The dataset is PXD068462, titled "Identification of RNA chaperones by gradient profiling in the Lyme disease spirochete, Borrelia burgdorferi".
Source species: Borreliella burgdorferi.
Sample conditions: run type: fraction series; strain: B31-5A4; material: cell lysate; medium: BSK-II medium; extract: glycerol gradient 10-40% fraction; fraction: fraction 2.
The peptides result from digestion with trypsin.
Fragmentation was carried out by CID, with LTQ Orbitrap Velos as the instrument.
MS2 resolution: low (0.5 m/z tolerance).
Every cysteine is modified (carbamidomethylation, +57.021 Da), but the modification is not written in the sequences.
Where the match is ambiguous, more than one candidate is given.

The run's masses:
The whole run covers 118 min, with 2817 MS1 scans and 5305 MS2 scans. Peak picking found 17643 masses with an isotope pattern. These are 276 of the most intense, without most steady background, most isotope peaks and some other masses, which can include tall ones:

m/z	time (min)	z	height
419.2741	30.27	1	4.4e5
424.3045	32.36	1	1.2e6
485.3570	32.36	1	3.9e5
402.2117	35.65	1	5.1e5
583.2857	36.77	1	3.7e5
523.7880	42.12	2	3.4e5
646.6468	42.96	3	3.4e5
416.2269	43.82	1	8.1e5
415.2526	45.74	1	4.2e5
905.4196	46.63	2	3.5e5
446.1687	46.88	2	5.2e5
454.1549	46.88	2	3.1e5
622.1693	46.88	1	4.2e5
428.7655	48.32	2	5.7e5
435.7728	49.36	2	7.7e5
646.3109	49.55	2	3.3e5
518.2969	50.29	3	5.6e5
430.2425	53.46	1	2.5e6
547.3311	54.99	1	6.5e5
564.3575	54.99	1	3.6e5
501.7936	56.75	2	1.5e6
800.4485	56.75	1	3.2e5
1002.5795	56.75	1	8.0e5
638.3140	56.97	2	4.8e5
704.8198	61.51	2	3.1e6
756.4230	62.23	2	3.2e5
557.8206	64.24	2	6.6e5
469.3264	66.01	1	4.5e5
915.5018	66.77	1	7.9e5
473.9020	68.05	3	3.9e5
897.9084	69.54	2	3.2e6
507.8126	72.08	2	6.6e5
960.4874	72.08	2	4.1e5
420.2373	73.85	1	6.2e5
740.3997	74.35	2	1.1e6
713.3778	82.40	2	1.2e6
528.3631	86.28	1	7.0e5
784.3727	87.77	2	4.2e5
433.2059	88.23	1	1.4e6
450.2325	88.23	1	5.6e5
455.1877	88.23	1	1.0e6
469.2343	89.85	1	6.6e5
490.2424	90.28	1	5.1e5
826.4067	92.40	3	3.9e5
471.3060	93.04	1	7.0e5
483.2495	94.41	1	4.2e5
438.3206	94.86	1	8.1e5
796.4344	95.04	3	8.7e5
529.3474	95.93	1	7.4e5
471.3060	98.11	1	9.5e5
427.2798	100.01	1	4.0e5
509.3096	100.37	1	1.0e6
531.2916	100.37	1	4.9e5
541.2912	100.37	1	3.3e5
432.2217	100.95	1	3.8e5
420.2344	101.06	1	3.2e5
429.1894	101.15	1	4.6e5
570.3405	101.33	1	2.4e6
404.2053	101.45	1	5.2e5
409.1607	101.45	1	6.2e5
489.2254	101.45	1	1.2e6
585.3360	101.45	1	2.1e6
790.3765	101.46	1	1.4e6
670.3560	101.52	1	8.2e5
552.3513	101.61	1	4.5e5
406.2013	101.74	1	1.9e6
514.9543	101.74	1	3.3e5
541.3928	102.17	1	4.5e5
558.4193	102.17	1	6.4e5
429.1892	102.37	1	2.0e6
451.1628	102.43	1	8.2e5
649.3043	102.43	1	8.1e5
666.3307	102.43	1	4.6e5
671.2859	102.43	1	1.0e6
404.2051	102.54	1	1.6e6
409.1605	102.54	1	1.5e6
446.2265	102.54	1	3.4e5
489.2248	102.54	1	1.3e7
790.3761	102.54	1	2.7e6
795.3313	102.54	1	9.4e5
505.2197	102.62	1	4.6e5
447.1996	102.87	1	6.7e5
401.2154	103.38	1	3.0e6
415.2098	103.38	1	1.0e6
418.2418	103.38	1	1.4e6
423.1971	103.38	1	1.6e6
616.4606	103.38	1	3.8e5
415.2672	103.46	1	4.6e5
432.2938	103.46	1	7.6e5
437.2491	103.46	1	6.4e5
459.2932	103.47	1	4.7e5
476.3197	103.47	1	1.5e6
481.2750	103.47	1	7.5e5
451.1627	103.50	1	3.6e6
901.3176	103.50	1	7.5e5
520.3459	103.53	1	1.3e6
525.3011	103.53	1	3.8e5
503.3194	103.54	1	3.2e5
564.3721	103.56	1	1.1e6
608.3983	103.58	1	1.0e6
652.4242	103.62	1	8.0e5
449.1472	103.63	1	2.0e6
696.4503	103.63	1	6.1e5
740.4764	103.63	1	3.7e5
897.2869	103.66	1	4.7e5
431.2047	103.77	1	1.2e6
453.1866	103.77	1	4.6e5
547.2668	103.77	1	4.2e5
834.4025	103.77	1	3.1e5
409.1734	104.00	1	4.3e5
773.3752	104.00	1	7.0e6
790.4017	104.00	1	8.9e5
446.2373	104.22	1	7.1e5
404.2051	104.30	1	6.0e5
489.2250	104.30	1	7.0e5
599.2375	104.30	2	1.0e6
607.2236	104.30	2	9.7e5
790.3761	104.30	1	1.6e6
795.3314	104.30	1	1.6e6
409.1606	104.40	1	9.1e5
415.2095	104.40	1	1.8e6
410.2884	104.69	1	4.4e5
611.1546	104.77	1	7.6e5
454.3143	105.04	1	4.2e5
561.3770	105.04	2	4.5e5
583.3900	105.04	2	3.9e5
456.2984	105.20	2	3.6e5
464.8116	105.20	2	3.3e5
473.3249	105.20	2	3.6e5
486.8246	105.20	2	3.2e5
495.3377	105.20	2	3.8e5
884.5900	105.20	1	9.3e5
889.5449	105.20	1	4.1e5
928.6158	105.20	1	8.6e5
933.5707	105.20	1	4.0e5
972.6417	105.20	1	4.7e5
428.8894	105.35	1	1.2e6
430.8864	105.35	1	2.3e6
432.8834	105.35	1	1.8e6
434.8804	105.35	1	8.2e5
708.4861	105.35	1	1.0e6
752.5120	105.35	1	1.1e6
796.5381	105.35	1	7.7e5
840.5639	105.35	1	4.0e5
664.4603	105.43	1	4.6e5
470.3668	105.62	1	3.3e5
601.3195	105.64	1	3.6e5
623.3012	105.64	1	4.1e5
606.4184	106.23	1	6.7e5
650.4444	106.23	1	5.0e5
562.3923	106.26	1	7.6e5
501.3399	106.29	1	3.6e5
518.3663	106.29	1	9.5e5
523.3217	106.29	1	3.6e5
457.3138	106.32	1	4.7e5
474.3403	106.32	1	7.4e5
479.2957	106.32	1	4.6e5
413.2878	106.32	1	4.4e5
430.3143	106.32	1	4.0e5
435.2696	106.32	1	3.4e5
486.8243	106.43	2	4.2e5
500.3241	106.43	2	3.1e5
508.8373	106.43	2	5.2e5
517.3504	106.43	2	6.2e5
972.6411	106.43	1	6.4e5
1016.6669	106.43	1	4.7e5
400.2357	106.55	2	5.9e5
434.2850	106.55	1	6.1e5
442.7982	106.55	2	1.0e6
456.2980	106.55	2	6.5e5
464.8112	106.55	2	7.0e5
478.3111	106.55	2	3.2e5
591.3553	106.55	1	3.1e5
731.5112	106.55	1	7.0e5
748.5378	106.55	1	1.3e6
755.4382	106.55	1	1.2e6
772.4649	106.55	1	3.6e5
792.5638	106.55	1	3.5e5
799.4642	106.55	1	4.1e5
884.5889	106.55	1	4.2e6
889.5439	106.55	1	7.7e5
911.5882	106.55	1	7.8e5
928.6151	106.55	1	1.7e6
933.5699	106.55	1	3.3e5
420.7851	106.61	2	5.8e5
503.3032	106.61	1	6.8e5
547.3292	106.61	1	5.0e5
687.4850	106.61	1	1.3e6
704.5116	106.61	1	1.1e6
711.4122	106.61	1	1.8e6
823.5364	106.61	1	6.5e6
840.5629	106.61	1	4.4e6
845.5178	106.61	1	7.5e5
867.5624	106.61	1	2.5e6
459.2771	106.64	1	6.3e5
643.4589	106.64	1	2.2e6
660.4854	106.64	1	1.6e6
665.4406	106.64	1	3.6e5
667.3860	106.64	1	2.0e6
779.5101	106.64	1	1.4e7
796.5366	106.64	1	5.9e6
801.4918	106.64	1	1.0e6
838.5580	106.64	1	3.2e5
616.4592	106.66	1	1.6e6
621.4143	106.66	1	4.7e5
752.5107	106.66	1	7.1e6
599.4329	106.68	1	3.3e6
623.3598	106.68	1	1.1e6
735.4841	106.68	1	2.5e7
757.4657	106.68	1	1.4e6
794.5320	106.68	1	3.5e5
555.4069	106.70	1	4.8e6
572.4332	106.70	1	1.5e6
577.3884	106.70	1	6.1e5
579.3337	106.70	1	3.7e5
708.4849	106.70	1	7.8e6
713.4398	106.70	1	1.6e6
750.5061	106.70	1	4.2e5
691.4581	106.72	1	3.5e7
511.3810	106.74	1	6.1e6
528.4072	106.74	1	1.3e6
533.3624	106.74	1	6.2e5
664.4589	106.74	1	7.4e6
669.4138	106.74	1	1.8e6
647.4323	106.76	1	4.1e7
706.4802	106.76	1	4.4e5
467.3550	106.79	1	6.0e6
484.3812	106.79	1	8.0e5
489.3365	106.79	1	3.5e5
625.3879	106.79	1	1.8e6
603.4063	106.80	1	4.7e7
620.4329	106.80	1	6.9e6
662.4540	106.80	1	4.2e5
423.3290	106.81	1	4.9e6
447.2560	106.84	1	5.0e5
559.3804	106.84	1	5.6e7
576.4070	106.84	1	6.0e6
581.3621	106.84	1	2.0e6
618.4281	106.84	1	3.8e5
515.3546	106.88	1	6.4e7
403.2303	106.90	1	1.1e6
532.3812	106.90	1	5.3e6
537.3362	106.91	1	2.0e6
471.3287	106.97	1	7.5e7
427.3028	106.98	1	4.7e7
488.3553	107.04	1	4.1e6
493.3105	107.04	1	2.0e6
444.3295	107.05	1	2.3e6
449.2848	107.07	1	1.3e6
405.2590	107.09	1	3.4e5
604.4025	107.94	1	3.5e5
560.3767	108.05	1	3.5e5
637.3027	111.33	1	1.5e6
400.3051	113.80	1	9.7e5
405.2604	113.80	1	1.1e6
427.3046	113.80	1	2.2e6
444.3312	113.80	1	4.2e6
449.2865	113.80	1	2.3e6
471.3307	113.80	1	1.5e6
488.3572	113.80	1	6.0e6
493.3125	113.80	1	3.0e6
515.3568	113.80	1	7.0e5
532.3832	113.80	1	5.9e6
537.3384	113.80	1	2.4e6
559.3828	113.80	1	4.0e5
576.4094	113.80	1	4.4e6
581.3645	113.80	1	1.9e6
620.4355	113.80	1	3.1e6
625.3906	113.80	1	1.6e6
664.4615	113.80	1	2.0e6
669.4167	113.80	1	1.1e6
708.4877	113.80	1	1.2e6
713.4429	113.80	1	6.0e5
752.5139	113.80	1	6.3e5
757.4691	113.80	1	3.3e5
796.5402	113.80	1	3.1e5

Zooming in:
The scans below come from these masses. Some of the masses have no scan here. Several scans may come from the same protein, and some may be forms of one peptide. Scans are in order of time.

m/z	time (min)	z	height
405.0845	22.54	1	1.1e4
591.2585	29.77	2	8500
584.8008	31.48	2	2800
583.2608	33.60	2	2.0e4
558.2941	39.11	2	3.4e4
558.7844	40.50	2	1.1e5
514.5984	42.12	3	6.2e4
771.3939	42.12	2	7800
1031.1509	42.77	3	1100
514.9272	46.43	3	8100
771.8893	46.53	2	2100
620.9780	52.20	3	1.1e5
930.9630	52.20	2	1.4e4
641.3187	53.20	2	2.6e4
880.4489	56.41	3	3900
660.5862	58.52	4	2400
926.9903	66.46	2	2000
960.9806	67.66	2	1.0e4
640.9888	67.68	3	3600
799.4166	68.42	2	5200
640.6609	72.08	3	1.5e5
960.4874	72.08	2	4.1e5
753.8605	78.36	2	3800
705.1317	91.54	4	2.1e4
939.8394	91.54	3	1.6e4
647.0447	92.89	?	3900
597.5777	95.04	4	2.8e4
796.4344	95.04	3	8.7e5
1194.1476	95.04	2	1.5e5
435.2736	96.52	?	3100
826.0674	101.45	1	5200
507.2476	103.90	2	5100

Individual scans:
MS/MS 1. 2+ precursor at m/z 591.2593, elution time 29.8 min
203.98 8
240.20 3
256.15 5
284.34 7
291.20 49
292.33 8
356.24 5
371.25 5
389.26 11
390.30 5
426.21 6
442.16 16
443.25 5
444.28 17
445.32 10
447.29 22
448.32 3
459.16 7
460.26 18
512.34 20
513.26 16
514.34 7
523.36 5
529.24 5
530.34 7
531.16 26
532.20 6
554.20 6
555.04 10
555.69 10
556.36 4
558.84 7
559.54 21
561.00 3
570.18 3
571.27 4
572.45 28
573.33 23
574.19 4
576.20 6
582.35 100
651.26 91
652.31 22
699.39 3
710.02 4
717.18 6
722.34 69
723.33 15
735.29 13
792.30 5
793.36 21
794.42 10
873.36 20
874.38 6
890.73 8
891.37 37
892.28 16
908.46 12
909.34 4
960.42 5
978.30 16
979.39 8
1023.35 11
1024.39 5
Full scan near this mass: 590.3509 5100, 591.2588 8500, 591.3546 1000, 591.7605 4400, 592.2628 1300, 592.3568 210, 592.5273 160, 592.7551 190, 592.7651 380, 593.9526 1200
Ions assigned: 291.20 y3+ +SGK; 447.29 y5+ +GV; 651.26 y7+ +GM(ox); 722.34 y8+ +A; 793.36 y9+ +A; 908.46 y10+ +D; 1023.35 y11+ +D; 512.34 y11++; 555.69 y12++ +S; 389.26 b4+; 460.26 b5+ +A; 531.16 b6+ +A; 735.29 b8+ +GM(ox); 792.30 b9+ +G; 891.37 b10+ +V; 978.30 b11+ +S; 576.20 y6-H2O+; 256.15 b3-H2O+; 371.25 b4-H2O+; 442.16 b5-H2O+; 570.18 b7-H2O+; 717.18 b8-H2O+; 873.36 b10-H2O+; 960.42 b11-H2O+; 582.35 prec-H2O++; 443.25 b5-H2O+ isotope; 448.32 y5+ isotope; 532.20 b6+ isotope; 652.31 y7+ isotope; 723.33 y8+ isotope; 794.42 y9+ isotope; 874.38 b10-H2O+ isotope; 892.28 b10+ isotope; 909.34 y10+ isotope; 979.39 b11+ isotope; 1024.39 y11+ isotope
Peptide: ASDDAAGM(ox)GVSGK (99%)
Source protein: Flagellar filament 41 kDa core protein (fla, P11089)

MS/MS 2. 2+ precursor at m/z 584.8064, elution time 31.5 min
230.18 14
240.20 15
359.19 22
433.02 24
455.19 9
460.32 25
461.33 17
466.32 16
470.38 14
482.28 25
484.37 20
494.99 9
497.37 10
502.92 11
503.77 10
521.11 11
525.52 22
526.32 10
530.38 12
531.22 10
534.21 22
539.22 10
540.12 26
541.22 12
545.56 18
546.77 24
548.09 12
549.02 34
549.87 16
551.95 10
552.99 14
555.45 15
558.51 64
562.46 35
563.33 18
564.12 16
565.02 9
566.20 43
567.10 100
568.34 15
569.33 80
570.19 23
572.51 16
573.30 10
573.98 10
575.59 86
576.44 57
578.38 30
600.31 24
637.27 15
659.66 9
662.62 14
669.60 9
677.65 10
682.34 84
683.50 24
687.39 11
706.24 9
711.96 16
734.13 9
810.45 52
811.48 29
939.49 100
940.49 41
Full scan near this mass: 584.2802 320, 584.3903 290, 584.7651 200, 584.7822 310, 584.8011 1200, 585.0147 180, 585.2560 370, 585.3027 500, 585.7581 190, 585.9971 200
Ions assigned: 482.28 y4+; 569.33 y5+ +S; 682.34 y6+ +L; 810.45 y7+ +K; 939.49 y8+ +E; 230.18 b2+ +TQ; 359.19 b3+ +E; 600.31 b5+ +KL; 687.39 b6+ +S; 470.38 y8++ or b4-NH3+; 575.59 prec-H2O++; 570.19 y5+ isotope; 683.50 y6+ isotope; 811.48 y7+ isotope; 940.49 y8+ isotope
Peptide: TQEKLSSGYR (90%)
Source protein: Flagellar filament 41 kDa core protein (fla, P11089)

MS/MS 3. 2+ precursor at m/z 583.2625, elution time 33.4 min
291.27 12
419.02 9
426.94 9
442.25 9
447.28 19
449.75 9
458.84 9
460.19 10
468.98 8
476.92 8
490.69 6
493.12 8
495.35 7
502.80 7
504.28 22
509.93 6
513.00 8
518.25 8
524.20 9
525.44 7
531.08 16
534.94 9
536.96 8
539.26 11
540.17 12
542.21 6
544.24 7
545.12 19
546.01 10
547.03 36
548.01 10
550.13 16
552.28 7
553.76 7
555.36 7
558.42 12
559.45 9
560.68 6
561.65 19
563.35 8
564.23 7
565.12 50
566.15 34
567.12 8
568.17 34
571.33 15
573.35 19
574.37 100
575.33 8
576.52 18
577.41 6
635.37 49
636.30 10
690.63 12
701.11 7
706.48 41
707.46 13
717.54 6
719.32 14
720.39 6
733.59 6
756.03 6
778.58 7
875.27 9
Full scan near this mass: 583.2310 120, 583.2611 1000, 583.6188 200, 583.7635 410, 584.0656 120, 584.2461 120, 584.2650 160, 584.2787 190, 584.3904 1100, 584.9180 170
Against scan 1, this peptide measures about 15.99 Da lighter. Shared peaks include scan 1's b5+, y3+ and y5+. Moved by the same mass, divided by the ion's charge: that scan's b8+ to 719.32, y7+ to 635.37, y8+ to 706.48, y11++ to 504.28.
Ions assigned: 291.27 y3+ +SGK; 447.28 y5+ +GV; 635.37 y7+ +GM; 706.48 y8+ +A; 504.28 y11++ +DDA; 460.19 b5+; 719.32 b8+ +AGM; 442.25 b5-H2O+; 574.37 prec-H2O++; 636.30 y7+ isotope; 707.46 y8+ isotope; 720.39 b8+ isotope
Peptide: ASDDAAGMGVSGK (99%)
Source protein: Flagellar filament 41 kDa core protein (fla, P11089)

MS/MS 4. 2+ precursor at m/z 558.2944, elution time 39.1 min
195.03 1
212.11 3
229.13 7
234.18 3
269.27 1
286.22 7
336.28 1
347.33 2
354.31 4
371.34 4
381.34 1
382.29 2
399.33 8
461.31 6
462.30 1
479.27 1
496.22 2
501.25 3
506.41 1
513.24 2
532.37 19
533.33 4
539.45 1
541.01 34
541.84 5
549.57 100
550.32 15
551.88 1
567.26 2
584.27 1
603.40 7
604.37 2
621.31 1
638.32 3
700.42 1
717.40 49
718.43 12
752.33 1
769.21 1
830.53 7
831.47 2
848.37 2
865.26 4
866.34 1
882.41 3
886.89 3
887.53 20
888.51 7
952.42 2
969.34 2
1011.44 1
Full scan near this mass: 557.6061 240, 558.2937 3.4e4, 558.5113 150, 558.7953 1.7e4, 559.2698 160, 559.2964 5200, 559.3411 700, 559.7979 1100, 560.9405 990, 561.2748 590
Ions assigned: 234.18 y2+ +SK; 347.33 y3+ +L; 461.31 y4+ +N; 532.37 y5+ +A; 603.40 y6+ +A; 717.40 y7+ +N; 830.53 y8+ +I; 887.53 y9+ +G; 501.25 y10++ +N; 229.13 b2+ +NN; 286.22 b3+ +G; 399.33 b4+ +I; 513.24 b5+ +N; 584.27 b6+ +A; 882.41 b9+ +ANL; 212.11 b2-NH3+; 382.29 b4-NH3+; 567.26 b6-NH3+; 638.32 b7-NH3+; 371.34 a4+; 549.57 prec-H2O++; 462.30 y4+ isotope; 533.33 y5+ isotope; 604.37 y6+ isotope; 718.43 y7+ isotope; 831.47 y8+ isotope; 888.51 y9+ isotope
Peptide: NNGINAANLSK (99%)
Source protein: Flagellar filament 41 kDa core protein (fla, P11089)

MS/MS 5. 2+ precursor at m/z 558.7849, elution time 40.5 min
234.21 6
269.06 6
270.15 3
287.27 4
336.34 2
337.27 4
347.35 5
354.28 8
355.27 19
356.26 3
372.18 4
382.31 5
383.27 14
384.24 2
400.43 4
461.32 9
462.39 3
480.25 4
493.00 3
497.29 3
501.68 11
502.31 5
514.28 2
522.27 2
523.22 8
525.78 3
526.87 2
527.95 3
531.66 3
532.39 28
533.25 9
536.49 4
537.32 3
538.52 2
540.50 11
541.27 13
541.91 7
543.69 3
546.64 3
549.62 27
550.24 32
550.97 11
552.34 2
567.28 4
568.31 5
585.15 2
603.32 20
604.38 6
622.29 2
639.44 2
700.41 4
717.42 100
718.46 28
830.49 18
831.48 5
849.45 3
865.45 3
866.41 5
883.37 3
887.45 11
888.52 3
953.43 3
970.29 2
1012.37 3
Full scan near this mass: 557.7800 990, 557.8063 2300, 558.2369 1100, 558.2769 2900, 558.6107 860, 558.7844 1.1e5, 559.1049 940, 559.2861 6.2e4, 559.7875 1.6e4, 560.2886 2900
Relative to scan 4, this peptide measures about 0.98 Da heavier. Recurring here: that scan's y3+, y4+, y5+, y6+, y7+, y8+, y9+ and y10++.
Ions assigned: 234.21 y2+ +SK; 347.35 y3+ +L; 461.32 y4+ +N; 532.39 y5+ +A; 603.32 y6+ +A; 717.42 y7+ +N; 830.49 y8+ +I; 887.45 y9+ +G; 501.68 y10++ +N(deam); 287.27 b3+ +NN(deam)G; 514.28 b5+ +IN; 883.37 b9+; 700.41 y7-NH3+; 269.06 b3-H2O+; 383.27 b4-NH3+; 497.29 b5-NH3+; 567.28 b6-H2O+; 568.31 b6-NH3+; 865.45 b9-H2O+; 866.41 b9-NH3+; 953.43 b10-NH3+; 372.18 a4+; 550.24 prec-H2O++; 384.24 b4-NH3+ isotope; 462.39 y4+ isotope; 533.25 y5+ isotope; 604.38 y6+ isotope; 718.46 y7+ isotope; 831.48 y8+ isotope; 888.52 y9+ isotope
Peptide: NN(deam)GINAANLSK (95%)
Source protein: Flagellar filament 41 kDa core protein (fla, P11089)

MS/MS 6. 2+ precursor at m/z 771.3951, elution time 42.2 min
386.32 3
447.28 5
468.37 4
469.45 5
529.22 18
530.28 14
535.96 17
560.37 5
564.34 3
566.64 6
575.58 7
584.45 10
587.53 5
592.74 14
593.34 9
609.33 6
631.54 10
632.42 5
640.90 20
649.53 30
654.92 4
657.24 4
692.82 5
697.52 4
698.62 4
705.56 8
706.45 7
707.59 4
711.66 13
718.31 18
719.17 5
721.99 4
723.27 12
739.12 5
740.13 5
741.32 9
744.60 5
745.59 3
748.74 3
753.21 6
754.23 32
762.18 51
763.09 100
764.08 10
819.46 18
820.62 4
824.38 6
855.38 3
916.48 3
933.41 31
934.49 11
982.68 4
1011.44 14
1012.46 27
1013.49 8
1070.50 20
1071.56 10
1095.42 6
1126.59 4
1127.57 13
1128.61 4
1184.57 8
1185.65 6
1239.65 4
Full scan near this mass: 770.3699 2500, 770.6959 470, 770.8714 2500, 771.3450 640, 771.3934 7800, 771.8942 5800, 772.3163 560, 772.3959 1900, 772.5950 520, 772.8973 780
Ions assigned: 447.28 y4+; 560.37 y5+ +I; 718.31 y7+ +SA; 819.46 y8+ +T; 933.41 y9+ +N; 1070.50 y10+ +H; 535.96 y10++; 1184.57 y11+ +N; 592.74 y11++; 649.53 y12++ +I; 609.33 b5+; 723.27 b6+ +N; 824.38 b7+ +T; 1095.42 b10+ +SAI; 916.48 y9-NH3+; 762.18 prec-H2O++; 719.17 y7+ isotope; 820.62 y8+ isotope; 934.49 y9+ isotope; 1071.56 y10+ isotope; 1185.65 y11+ isotope
Peptide: MIINHNTSAINASR (99%)
Source protein: Flagellar filament 41 kDa core protein (fla, P11089)

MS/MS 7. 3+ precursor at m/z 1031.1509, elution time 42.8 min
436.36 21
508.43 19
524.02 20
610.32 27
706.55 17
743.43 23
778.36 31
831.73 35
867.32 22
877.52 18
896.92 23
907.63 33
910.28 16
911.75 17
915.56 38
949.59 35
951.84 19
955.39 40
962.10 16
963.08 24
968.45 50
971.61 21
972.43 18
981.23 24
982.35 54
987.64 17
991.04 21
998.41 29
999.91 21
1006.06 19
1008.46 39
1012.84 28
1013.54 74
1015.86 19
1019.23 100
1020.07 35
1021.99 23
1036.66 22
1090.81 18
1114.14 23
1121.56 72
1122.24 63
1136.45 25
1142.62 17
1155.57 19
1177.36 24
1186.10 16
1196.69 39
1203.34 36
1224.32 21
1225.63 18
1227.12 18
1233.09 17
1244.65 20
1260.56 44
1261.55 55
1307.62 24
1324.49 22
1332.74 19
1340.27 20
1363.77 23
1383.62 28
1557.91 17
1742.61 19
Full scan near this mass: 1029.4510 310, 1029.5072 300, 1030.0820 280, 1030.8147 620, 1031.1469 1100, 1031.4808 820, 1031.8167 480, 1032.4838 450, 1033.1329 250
Ions assigned: 436.36 y4+; 610.32 y6+ +SS; 867.32 y8+ +EQ; 968.45 y9+ +T; 1742.61 y16+; 915.56 y17++ +S; 1121.56 y21++; 1203.34 y22++ +Y; 1260.56 y23++ +N; 1261.55 b11+; 998.41 b18++; 1177.36 b21++ +QTE; 1307.62 y12-NH3+; 963.08 y18-H2O++; 1244.65 b11-NH3+; 1324.49 y12+ or y24++
Peptide: QKSVENYPTTISSTTENNQTEQSSTSTK selected as M+1 (90%)
Source protein: p66 protein (Q44881)

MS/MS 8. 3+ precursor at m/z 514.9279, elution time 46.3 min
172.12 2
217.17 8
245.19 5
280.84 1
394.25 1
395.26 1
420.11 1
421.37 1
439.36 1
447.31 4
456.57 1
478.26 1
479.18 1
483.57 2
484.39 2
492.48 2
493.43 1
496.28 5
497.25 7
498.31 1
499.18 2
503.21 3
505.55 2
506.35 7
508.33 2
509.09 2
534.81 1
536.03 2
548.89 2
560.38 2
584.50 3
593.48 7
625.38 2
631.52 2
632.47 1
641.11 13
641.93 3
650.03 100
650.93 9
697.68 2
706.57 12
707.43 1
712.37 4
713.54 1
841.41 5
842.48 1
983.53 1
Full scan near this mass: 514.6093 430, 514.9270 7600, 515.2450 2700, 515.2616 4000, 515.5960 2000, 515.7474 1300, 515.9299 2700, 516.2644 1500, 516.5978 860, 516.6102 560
Ions assigned: 447.31 y4+; 631.52 y6+ +AI; 650.03 y12++; 706.57 y13++ +I; 492.48 b9++; 584.50 y11-H2O++; 217.17 a2+; 641.11 y12-H2O++ or b12++; 632.47 y6+ isotope
Peptide: MIIN(deam)HNTSAINASR (50%); alternatively MIINHN(deam)TSAINASR (45%)
Source protein: Flagellar filament 41 kDa core protein (fla, P11089)

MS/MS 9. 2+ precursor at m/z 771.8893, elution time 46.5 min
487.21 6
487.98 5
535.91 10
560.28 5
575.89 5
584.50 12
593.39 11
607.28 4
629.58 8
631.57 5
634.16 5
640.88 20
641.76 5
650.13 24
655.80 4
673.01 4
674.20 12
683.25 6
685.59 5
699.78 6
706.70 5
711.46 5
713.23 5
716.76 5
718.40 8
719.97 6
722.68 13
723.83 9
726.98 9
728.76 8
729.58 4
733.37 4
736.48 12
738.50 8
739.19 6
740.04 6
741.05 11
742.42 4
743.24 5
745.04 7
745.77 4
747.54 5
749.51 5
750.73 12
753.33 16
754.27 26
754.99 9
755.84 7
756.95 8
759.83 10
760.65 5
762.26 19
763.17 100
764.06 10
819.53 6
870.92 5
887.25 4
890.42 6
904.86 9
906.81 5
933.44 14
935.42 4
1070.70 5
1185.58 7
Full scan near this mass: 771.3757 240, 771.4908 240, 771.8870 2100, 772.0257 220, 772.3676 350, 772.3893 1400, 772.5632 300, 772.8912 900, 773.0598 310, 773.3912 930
Compared with scan 6, this peptide measures about 0.99 Da heavier. The peaks in common include that scan's y5+, y7+, y8+, y9+ and y10++.
Ions assigned: 560.28 y5+; 718.40 y7+ +SA; 819.53 y8+ +T; 933.44 y9+ +N; 535.91 y10++ +H; 1185.58 y11+ +N(deam); 650.13 y12++ +I; 593.39 b5-NH3+ or y11++; 763.17 prec-H2O++
Peptide: MIIN(deam)HNTSAINASR (98%)
Source protein: Flagellar filament 41 kDa core protein (fla, P11089)

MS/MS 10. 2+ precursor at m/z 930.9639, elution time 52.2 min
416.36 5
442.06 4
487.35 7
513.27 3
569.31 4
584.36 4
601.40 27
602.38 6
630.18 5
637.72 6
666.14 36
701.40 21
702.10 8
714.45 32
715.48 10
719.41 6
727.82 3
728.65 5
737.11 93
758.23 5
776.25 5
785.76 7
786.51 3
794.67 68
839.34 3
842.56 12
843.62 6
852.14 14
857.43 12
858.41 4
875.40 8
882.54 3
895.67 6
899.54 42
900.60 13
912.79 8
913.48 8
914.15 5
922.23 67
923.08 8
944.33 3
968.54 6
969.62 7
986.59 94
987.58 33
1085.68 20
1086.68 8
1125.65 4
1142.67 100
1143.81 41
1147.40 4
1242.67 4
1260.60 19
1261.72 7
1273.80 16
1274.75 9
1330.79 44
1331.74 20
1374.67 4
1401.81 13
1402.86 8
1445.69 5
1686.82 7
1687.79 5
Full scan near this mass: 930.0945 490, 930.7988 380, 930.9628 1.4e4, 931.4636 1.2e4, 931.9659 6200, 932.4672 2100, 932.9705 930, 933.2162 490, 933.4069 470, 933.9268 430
Compared with scan 3, this peptide measures about 695.40 Da heavier. Shared peaks include that scan's b8+. Shifted by that mass, divided by the ion's charge: that scan's y3+ to 986.59 (y9+ here), y5+ to 1142.67 (y11+ here), y7+ to 1330.79 (y13+ here), y8+ to 1401.81 (y14+ here), y11++ to 852.14 (y17++ here).
Ions assigned: 416.36 y3+ +QIR; 487.35 y4+ +A; 601.40 y5+ +N; 714.45 y6+ +I; 842.56 y7+ +K; 899.54 y8+ +G; 986.59 y9+ +S; 1085.68 y10+ +V; 1142.67 y11+ +G; 1273.80 y12+ +M; 1330.79 y13+ +G; 666.14 y13++; 1401.81 y14+ +A; 737.11 y15++ +A; 794.67 y16++ +D; 852.14 y17++ +D; 895.67 y18++ +S; 719.41 b8+; 776.25 b9+ +G; 875.40 b10+ +V; 1147.40 b13+ +SGK; 1260.60 b14+ +I; 1374.67 b15+ +N; 1445.69 b16+ +A; 1686.82 b18+ +QI; 584.36 y5-NH3+; 882.54 y8-NH3+; 968.54 y9-H2O+; 969.62 y9-NH3+; 1125.65 y11-NH3+; 442.06 b5-H2O+; 513.27 b6-H2O+; 758.23 b9-H2O+; 857.43 b10-H2O+; 944.33 b11-H2O+; 1242.67 b14-H2O+; 701.40 y14++ or b8-H2O+; 922.23 prec-H2O++; 602.38 y5+ isotope; 715.48 y6+ isotope; 843.62 y7+ isotope; 900.60 y8+ isotope; 987.58 y9+ isotope; 1086.68 y10+ isotope; 1143.81 y11+ isotope; 1261.72 b14+ isotope; 1274.75 y12+ isotope; 1331.74 y13+ isotope; 1402.86 y14+ isotope; 1687.79 b18+ isotope
Peptide: ASDDAAGMGVSGKINAQIR (99%)
Source protein: Flagellar filament 41 kDa core protein (fla, P11089)

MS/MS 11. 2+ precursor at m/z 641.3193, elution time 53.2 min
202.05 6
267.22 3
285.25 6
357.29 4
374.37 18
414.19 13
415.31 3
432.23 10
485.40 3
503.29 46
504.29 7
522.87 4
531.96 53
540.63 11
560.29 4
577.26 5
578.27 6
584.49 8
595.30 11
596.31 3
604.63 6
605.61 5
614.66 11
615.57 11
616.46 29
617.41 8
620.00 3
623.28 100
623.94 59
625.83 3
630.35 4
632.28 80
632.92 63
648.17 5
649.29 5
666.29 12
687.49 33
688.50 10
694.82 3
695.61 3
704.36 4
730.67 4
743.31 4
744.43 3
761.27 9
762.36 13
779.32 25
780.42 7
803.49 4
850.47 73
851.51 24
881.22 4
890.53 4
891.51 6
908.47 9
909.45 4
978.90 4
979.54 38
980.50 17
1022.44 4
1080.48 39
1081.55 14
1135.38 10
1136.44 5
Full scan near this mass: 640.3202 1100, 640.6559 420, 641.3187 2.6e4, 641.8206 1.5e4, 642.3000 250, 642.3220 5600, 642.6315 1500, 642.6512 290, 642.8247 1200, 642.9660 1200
Ions assigned: 374.37 y3+ +NLK; 503.29 y4+ +E; 616.46 y5+ +I; 687.49 y6+ +A; 850.47 y7+ +Y; 979.54 y8+ +E; 1080.48 y9+ +T; 584.49 y10++ +S; 202.05 b2+ +NS; 432.23 b4+ +TE; 595.30 b5+ +Y; 666.29 b6+ +A; 779.32 b7+ +I; 908.47 b8+ +E; 1022.44 b9+ +N; 1135.38 b10+ +L; 357.29 y3-NH3+; 485.40 y4-H2O+; 531.96 y9-H2O++; 285.25 b3-H2O+; 414.19 b4-H2O+; 577.26 b5-H2O+; 578.27 b5-NH3+; 648.17 b6-H2O+; 649.29 b6-NH3+; 761.27 b7-H2O+; 762.36 b7-NH3+; 890.53 b8-H2O+; 891.51 b8-NH3+; 632.28 prec-H2O++; 504.29 y4+ isotope; 596.31 b5+ isotope; 617.41 y5+ isotope; 688.50 y6+ isotope; 780.42 b7+ isotope; 851.51 y7+ isotope; 909.45 b8+ isotope; 980.50 y8+ isotope; 1081.55 y9+ isotope; 1136.44 b10+ isotope
Peptide: NSTEYAIENLK (99%)
Source protein: a variant or close relative of Flagellar filament 41 kDa core protein (fla, P11089)

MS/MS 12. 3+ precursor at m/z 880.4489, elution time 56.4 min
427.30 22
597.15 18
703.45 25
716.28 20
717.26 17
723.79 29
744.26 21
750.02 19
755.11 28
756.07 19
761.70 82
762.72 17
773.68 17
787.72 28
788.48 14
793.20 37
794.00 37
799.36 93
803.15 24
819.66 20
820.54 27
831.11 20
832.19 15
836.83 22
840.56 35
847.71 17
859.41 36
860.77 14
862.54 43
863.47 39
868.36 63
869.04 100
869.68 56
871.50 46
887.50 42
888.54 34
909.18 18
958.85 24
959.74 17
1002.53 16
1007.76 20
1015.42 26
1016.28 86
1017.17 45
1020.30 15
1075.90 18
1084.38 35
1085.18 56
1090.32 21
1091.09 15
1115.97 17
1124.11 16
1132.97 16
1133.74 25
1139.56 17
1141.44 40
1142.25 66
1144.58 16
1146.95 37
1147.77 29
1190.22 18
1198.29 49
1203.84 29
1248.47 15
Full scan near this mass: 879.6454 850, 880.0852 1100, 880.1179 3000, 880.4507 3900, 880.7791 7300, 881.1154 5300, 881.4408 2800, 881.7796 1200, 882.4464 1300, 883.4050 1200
Relative to scan 6, this peptide measures about 1097.55 Da heavier. Shifted by that mass, divided by the ion's charge: that scan's y10++ to 1084.38 (y21++ here), y11++ to 1141.44 (y22++ here), y12++ to 1198.29 (y23++ here).
Ions assigned: 887.50 y9+; 1002.53 y10+ +N(deam); 716.28 y14++; 958.85 y19++; 1016.28 y20++ +N; 1084.38 y21++ +H; 1141.44 y22++ +N; 761.70 y22+++; 1198.29 y23++ +I; 799.36 y23+++; 819.66 b15++; 1090.32 b21++; 1146.95 b22++ +N; 1203.84 b23++ +L
Peptide: MIINHNTSAINASRNN(deam)GINAANLSK (75%)
Source protein: Flagellar filament 41 kDa core protein (fla, P11089), if the peptide is right

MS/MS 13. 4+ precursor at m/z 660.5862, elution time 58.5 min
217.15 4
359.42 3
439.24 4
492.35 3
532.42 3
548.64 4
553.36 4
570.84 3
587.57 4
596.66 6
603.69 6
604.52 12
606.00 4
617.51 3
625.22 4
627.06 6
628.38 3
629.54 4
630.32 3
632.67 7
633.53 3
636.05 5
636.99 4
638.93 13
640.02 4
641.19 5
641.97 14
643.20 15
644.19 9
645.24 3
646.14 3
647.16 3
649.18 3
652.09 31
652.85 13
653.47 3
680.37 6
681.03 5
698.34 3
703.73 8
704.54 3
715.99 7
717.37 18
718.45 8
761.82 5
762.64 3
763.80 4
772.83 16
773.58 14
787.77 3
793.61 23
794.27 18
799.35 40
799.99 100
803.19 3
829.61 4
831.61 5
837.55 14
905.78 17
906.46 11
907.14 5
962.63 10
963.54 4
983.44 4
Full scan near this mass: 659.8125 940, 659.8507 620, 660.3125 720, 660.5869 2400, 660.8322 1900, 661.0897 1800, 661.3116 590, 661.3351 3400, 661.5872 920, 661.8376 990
Ions assigned: 532.42 y5+; 717.37 y7+ +NA; 680.37 y13++; 715.99 y14++ +A; 772.83 y15++ +N; 829.61 y16++ +I; 799.35 y23+++; 905.78 b17++; 641.97 b18+++ +I; 718.45 y7+ isotope
Peptide: MIINHNTSAINASRNN(deam)GINAANLSK (50%); alternatively MIINHNTSAINASRN(deam)NGINAANLSK (15%); alternatively MIINHNTSAINASRNNGIN(deam)AANLSK (10%); alternatively MIINHN(deam)TSAINASRNNGINAANLSK (5%)
Source protein: Flagellar filament 41 kDa core protein (fla, P11089), if the peptide is right

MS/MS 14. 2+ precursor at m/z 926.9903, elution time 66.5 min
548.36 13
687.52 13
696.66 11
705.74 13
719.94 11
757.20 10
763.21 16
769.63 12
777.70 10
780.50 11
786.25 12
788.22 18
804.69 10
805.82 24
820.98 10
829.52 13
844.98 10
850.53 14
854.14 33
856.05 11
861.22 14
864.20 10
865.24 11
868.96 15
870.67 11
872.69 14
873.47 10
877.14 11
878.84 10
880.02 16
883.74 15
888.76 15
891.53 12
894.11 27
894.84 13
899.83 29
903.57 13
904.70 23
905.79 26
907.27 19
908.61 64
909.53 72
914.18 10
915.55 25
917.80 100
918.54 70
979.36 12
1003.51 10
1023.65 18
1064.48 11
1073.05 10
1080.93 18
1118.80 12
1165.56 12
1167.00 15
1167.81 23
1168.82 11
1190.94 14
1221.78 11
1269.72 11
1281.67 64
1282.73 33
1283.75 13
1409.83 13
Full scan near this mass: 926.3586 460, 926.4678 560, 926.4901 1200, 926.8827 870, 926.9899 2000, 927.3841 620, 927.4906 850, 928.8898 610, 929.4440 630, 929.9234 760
Ions assigned: 687.52 y6+; 850.53 y7+ +Y; 1167.81 y10+ +STE; 1281.67 y11+ +N; 1409.83 y12+ +K; 705.74 y12++; 805.82 y14++ +SI; 1165.56 b10+; 917.80 prec-H2O++; 1168.82 y10+ isotope; 1282.73 y11+ isotope
Peptide: LESIKNSTEYAIENLK selected as M+1 (98%)
Source protein: a variant or close relative of Flagellar filament 41 kDa core protein (fla, P11089)

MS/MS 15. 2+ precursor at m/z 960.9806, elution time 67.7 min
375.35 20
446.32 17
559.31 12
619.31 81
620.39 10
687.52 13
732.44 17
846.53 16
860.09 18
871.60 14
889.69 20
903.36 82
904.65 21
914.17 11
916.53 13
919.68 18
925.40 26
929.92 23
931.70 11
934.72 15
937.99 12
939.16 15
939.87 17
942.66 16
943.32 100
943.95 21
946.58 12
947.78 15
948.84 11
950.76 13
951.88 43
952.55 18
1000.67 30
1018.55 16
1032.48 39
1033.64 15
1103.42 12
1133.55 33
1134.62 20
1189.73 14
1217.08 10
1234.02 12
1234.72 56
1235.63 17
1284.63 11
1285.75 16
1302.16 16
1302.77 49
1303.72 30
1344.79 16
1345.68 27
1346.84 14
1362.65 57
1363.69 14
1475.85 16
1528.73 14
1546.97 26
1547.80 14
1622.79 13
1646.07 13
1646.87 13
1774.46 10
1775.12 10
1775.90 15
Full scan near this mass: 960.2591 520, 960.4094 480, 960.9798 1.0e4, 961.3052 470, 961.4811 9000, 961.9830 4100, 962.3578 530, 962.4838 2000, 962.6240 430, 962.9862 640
Ions assigned: 375.35 y3+ +VEK; 619.31 y5+ +N(deam)E; 732.44 y6+ +L; 846.53 y7+ +N; 903.36 y8+ +G; 1032.48 y9+ +E; 1133.55 y10+ +T; 1234.72 y11+ +T; 1362.65 y12+ +Q; 1475.85 y13+ +I; 1622.79 y14+ +F; 446.32 b4+; 559.31 b5+ +I; 687.52 b6+ +Q; 889.69 b8+ +TT; 1018.55 b9+ +E; 1189.73 b11+ +GN; 1302.77 b12+ +L; 1546.97 b14+ +N(deam)E; 1345.68 y12-NH3+; 871.60 b8-H2O+; 1000.67 b9-H2O+; 1284.63 b12-H2O+; 1285.75 b12-NH3+; 1528.73 b14-H2O+; 951.88 prec-H2O++; 620.39 y5+ isotope; 1033.64 y9+ isotope; 1134.62 y10+ isotope; 1235.63 y11+ isotope; 1303.72 b12+ isotope; 1346.84 y12-NH3+ isotope; 1363.69 y12+ isotope; 1547.80 b14+ isotope
Peptide: AINFIQTTEGNLN(deam)EVEK (95%)
Source protein: Flagellar filament 41 kDa core protein (fla, P11089)

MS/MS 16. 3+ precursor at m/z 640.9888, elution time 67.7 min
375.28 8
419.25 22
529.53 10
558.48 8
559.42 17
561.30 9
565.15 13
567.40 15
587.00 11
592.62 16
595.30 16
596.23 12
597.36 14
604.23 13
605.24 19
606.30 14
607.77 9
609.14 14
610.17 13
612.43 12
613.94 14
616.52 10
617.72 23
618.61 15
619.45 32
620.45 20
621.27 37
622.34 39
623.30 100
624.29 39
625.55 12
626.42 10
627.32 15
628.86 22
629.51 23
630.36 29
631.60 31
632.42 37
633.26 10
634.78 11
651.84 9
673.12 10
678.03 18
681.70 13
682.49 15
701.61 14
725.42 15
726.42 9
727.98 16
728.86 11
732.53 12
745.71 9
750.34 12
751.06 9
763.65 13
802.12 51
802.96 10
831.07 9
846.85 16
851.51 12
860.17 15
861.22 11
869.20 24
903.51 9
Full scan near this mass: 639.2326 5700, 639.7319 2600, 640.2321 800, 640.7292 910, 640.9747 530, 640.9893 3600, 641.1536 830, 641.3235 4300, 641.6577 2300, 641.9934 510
The same neutral mass as scan 15, at another charge and at about the same time. Shared peaks include scan 15's b5+, y3+, y5+, y6+ and y8+.
Ions assigned: 375.28 y3+ +VEK; 619.45 y5+ +N(deam)E; 732.53 y6+ +L; 903.51 y8+ +GN; 567.40 y10++ +TE; 869.20 y15++; 559.42 b5+
Peptide: AINFIQTTEGNLN(deam)EVEK (95%)
Source protein: Flagellar filament 41 kDa core protein (fla, P11089)

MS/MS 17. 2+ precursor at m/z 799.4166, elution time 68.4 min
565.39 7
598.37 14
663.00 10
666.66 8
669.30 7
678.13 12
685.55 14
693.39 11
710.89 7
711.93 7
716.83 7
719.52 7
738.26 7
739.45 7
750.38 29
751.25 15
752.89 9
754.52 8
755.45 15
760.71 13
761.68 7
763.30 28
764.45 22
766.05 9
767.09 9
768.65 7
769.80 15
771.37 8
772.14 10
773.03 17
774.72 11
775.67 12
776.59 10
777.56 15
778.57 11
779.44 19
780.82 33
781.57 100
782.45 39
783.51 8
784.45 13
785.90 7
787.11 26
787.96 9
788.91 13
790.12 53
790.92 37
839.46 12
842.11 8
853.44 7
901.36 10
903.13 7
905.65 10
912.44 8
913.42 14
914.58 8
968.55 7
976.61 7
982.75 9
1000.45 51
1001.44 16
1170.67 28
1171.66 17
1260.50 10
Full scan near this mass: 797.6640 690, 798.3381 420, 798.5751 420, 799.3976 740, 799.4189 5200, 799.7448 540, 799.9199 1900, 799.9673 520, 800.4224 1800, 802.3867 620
Ions assigned: 565.39 y4+; 693.39 y5+ +Q; 750.38 y6+ +G; 913.42 y7+ +Y; 1000.45 y8+ +S; 1170.67 y10+ +GI; 598.37 b7+; 790.12 prec-H2O++; 751.25 y6+ isotope; 914.58 y7+ isotope; 1001.44 y8+ isotope; 1171.66 y10+ isotope
Peptide: SGVALGISYGQNLYR (99%)
Source protein: p66 protein (Q44881)

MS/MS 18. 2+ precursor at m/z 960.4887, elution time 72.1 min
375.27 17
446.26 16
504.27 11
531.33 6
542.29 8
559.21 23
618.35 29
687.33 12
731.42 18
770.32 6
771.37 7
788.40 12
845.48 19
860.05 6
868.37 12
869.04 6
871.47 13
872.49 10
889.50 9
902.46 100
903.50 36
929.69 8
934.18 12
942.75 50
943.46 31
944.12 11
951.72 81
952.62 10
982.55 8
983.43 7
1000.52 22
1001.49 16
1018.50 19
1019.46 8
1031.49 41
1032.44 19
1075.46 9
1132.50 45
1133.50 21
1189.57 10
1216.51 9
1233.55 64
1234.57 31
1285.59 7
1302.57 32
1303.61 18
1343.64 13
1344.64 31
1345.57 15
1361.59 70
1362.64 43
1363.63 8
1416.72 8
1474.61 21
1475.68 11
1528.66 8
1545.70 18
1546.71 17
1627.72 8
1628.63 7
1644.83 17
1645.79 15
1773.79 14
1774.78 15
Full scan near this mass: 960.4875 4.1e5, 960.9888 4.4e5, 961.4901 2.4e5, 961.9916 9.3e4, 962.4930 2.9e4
Compared with scan 15, the neutral mass is about 0.98 Da lighter. Recurring here: that scan's b4+, b5+, b6+, b8+, b9+, b11+, b12+ and y3+.
Ions assigned: 375.27 y3+ +VEK; 504.27 y4+ +E; 618.35 y5+ +N; 731.42 y6+ +L; 845.48 y7+ +N; 902.46 y8+ +G; 1031.49 y9+ +E; 1132.50 y10+ +T; 1233.55 y11+ +T; 1361.59 y12+ +Q; 1474.61 y13+ +I; 868.37 y15++ +NF; 446.26 b4+; 559.21 b5+ +I; 687.33 b6+ +Q; 788.40 b7+ +T; 889.50 b8+ +T; 1018.50 b9+ +E; 1075.46 b10+ +G; 1189.57 b11+ +N; 1302.57 b12+ +L; 1416.72 b13+ +N; 1545.70 b14+ +E; 1644.83 b15+ +V; 1773.79 b16+ +E; 1216.51 y11-NH3+; 1343.64 y12-H2O+; 1344.64 y12-NH3+; 542.29 b5-NH3+; 770.32 b7-H2O+; 771.37 b7-NH3+; 871.47 b8-H2O+; 1000.52 b9-H2O+; 1285.59 b12-NH3+; 1528.66 b14-NH3+; 1627.72 b15-NH3+; 531.33 a5+; 951.72 prec-H2O++; 903.50 y8+ isotope; 1019.46 b9+ isotope; 1032.44 y9+ isotope; 1133.50 y10+ isotope; 1234.57 y11+ isotope; 1303.61 b12+ isotope; 1345.57 y12-NH3+ isotope; 1362.64 y12+ isotope; 1475.68 y13+ isotope; 1546.71 b14+ isotope; 1628.63 b15-NH3+ isotope; 1645.79 b15+ isotope; 1774.78 b16+ isotope
Peptide: AINFIQTTEGNLNEVEK (99%)
Source protein: Flagellar filament 41 kDa core protein (fla, P11089)

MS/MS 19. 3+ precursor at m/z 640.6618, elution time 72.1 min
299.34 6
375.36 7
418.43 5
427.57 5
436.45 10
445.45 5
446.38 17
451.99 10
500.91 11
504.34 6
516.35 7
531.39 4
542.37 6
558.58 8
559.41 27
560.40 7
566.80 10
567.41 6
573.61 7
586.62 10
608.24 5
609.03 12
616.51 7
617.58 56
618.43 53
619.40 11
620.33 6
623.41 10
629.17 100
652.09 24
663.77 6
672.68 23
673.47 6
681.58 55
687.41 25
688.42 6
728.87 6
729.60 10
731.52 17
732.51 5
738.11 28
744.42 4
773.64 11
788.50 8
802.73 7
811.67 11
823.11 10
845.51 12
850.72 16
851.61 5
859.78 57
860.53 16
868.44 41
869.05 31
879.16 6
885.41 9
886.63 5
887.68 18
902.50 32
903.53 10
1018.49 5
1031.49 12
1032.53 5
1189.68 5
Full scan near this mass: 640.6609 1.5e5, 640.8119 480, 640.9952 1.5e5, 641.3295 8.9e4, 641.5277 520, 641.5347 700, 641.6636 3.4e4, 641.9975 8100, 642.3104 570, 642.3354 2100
The same neutral mass as scan 18, in a different charge state and at about the same time. Recurring here: that scan's y3+, y4+, y5+, y6+, y7+, y8+, y9+ and y15++.
Ions assigned: 375.36 y3+ +VEK; 504.34 y4+ +E; 618.43 y5+ +N; 731.52 y6+ +L; 845.51 y7+ +N; 902.50 y8+ +G; 451.99 y8++; 1031.49 y9+ +E; 516.35 y9++; 566.80 y10++ +T; 617.58 y11++ +T; 681.58 y12++ +Q; 738.11 y13++ +I; 811.67 y14++ +F; 868.44 y15++ +N; 299.34 b3+ +AIN; 446.38 b4+ +F; 559.41 b5+ +I; 687.41 b6+ +Q; 788.50 b7+ +T; 445.45 b8++ +T; 1018.49 b9+ +E; 1189.68 b11+ +GN; 652.09 b12++ +L; 773.64 b14++ +NE; 823.11 b15++ +V; 887.68 b16++ +E; 542.37 b5-NH3+; 436.45 b8-H2O++; 500.91 b9-H2O++; 586.62 b11-H2O++; 531.39 a5+; 560.40 b5+ isotope; 619.40 y5+ isotope; 688.42 b6+ isotope; 732.51 y6+ isotope; 903.53 y8+ isotope; 1032.53 y9+ isotope
Peptide: AINFIQTTEGNLNEVEK (99%)
Source protein: Flagellar filament 41 kDa core protein (fla, P11089)

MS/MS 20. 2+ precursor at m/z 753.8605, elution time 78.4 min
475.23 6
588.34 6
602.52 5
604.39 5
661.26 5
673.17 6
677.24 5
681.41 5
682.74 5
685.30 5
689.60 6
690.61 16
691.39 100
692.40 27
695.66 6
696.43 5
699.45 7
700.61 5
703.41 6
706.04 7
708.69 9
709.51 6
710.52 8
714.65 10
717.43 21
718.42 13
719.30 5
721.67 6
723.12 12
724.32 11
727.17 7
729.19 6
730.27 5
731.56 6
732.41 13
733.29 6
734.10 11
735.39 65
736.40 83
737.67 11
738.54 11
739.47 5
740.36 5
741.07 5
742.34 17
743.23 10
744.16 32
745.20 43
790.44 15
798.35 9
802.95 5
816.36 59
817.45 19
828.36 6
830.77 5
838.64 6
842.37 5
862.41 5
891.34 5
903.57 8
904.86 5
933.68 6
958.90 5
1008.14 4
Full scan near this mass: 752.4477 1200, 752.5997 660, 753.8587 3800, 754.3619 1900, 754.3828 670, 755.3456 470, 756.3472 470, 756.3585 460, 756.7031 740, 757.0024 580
Ions assigned: 691.39 y6+; 790.44 y7+ +V; 903.57 y8+ +L; 475.23 b4+; 604.39 b5+ +E; 717.43 b6+ +L; 816.36 b7+ +V; 798.35 b7-H2O+; 745.20 prec-H2O++; 692.40 y6+ isotope; 817.45 b7+ isotope
Peptide: LDMDELVPGFENK (90%)
Source protein: p66 protein (Q44881)

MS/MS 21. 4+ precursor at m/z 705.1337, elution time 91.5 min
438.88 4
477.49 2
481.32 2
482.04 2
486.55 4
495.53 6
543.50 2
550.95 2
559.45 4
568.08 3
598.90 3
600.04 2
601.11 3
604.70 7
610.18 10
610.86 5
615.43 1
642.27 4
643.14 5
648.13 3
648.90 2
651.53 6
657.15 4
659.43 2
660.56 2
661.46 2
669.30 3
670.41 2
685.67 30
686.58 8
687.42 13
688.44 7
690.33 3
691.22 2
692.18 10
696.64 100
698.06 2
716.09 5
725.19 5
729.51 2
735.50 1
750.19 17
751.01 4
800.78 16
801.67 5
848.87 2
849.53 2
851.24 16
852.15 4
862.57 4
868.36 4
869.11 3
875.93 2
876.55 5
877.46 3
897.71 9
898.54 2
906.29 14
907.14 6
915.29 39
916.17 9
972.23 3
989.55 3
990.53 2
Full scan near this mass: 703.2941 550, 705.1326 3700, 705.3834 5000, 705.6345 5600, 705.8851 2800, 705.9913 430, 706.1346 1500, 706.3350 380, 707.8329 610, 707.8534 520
Ions assigned: 685.67 y12++; 750.19 y13++ +E; 800.78 y14++ +T; 851.24 y15++ +T; 915.29 y16++ +Q; 876.55 b8+; 989.55 b9+ +I; 906.29 y16-H2O++ or y16-NH3++; 877.46 b8+ isotope; 990.53 b9+ isotope
Peptide: NTSKAINFIQTTEGNLNEVEKVLVR (99%)
Source protein: Flagellar filament 41 kDa core protein (fla, P11089)

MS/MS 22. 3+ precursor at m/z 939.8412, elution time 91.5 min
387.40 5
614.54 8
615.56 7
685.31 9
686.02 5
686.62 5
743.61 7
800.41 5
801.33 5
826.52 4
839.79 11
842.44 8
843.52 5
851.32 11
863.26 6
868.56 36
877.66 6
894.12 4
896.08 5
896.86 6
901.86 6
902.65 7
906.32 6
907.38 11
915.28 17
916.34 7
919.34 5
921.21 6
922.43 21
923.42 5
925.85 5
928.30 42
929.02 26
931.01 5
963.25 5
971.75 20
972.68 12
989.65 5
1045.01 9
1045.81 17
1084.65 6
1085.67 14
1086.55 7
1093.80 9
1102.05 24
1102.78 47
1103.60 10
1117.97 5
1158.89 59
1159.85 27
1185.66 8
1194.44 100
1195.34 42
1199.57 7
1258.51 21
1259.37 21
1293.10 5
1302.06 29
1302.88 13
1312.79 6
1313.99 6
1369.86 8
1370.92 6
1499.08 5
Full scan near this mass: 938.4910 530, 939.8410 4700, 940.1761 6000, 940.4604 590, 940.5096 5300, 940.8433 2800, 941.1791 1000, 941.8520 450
The same neutral mass as scan 21, at another charge and at about the same time. Recurring here: scan 21's b9+, y12++, y14++ and y15++.
Ions assigned: 387.40 y3+ +LVR; 614.54 y5+ +KV; 743.61 y6+ +E; 842.44 y7+ +V; 1085.67 y9+ +NE; 1312.79 y11+ +NL; 1369.86 y12+ +G; 685.31 y12++; 800.41 y14++ +TE; 851.32 y15++ +T; 1045.01 y18++ +FIQ; 1102.05 y19++ +N; 1158.89 y20++ +I; 1194.44 y21++ +A; 1258.51 y22++ +K; 1302.06 y23++ +S; 868.56 y23+++; 989.65 b9+; 1102.78 b20++; 915.28 y16++ or b17-H2O++; 971.75 y17++ or y8+; 843.52 y7+ isotope; 1086.55 y9+ isotope; 1370.92 y12+ isotope
Peptide: NTSKAINFIQTTEGNLNEVEKVLVR (99%)
Source protein: Flagellar filament 41 kDa core protein (fla, P11089)

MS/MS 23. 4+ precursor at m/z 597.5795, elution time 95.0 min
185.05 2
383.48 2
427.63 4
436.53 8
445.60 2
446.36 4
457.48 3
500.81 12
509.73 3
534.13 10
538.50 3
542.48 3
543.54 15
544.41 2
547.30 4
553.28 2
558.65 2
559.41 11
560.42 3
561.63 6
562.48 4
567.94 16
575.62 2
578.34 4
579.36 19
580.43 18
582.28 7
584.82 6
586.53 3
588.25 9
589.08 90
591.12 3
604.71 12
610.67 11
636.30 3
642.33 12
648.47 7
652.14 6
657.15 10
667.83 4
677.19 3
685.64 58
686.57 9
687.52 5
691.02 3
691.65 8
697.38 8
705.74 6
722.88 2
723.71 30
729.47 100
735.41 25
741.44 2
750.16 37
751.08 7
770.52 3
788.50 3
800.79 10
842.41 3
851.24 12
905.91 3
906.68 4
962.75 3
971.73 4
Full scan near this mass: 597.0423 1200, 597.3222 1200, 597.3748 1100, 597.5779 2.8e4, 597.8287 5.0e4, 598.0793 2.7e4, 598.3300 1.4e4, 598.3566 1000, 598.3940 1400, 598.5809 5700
Relative to scan 22, this peptide measures about 430.21 Da lighter. Recurring here: that scan's y12++, y14++ and y15++. Moved by the same mass: scan 22's b9+ to 559.41 (b5+ here).
Ions assigned: 543.54 y9++; 657.15 y11++ +NL; 685.64 y12++ +G; 750.16 y13++ +E; 800.79 y14++ +T; 534.13 y14+++; 851.24 y15++ +T; 567.94 y15+++; 610.67 y16+++ +Q; 735.41 y19+++ +NFI; 185.05 b2+ +AI; 446.36 b4+ +NF; 559.41 b5+ +I; 788.50 b7+ +QT; 770.52 b7-H2O+; 560.42 b5+ isotope
Peptide: AINFIQTTEGNLNEVEKVLVR (99%)
Source protein: Flagellar filament 41 kDa core protein (fla, P11089)

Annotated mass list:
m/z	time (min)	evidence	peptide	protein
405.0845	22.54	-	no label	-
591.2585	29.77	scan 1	ASDDAAGM(ox)GVSGK	fla
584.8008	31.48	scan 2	TQEKLSSGYR	fla
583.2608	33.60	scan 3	ASDDAAGMGVSGK	fla
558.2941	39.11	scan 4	NNGINAANLSK	fla
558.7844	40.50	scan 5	NN(deam)GINAANLSK	fla
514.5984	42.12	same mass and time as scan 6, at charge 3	MIINHNTSAINASR	fla
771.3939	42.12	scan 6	MIINHNTSAINASR	fla
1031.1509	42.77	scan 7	QKSVENYPTTISSTTENNQTEQSSTSTK selected as M+1	p66 protein (Q44881)
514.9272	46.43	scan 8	MIIN(deam)HNTSAINASR (site uncertain)	fla
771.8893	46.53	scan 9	MIIN(deam)HNTSAINASR	fla
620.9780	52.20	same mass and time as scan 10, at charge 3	ASDDAAGMGVSGKINAQIR	fla
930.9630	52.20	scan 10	ASDDAAGMGVSGKINAQIR	fla
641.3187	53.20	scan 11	NSTEYAIENLK	a variant or close relative of fla
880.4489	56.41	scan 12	MIINHNTSAINASRNN(deam)GINAANLSK (uncertain)	fla, if the peptide is right
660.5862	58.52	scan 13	MIINHNTSAINASRNN(deam)GINAANLSK (uncertain)	fla, if the peptide is right
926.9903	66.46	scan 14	LESIKNSTEYAIENLK selected as M+1	a variant or close relative of fla
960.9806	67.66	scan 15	AINFIQTTEGNLN(deam)EVEK	fla
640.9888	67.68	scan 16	AINFIQTTEGNLN(deam)EVEK	fla
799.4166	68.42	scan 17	SGVALGISYGQNLYR	p66 protein (Q44881)
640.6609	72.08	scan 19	AINFIQTTEGNLNEVEK	fla
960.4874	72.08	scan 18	AINFIQTTEGNLNEVEK	fla
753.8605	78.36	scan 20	LDMDELVPGFENK	p66 protein (Q44881)
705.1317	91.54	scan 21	NTSKAINFIQTTEGNLNEVEKVLVR	fla
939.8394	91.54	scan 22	NTSKAINFIQTTEGNLNEVEKVLVR	fla
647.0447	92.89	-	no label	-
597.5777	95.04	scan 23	AINFIQTTEGNLNEVEKVLVR	fla
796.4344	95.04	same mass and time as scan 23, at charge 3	AINFIQTTEGNLNEVEKVLVR	fla
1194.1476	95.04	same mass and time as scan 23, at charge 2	AINFIQTTEGNLNEVEKVLVR	fla
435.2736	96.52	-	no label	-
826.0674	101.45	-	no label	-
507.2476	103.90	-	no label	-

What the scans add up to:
- Scans 1, 2, 3, 4, 5, 6, 8, 9, 10, 11, 14, 15, 16, 18, 19, 21, 22 and 23: 10 peptides of Flagellar filament 41 kDa core protein (fla, P11089) or of its close relatives. Scans 12 and 13 may belong here too.
- Scans 7, 17 and 20: 3 peptides of p66 protein (Q44881). These scans cover residues 50-62, 416-430 and 481-508 of its 618 residues.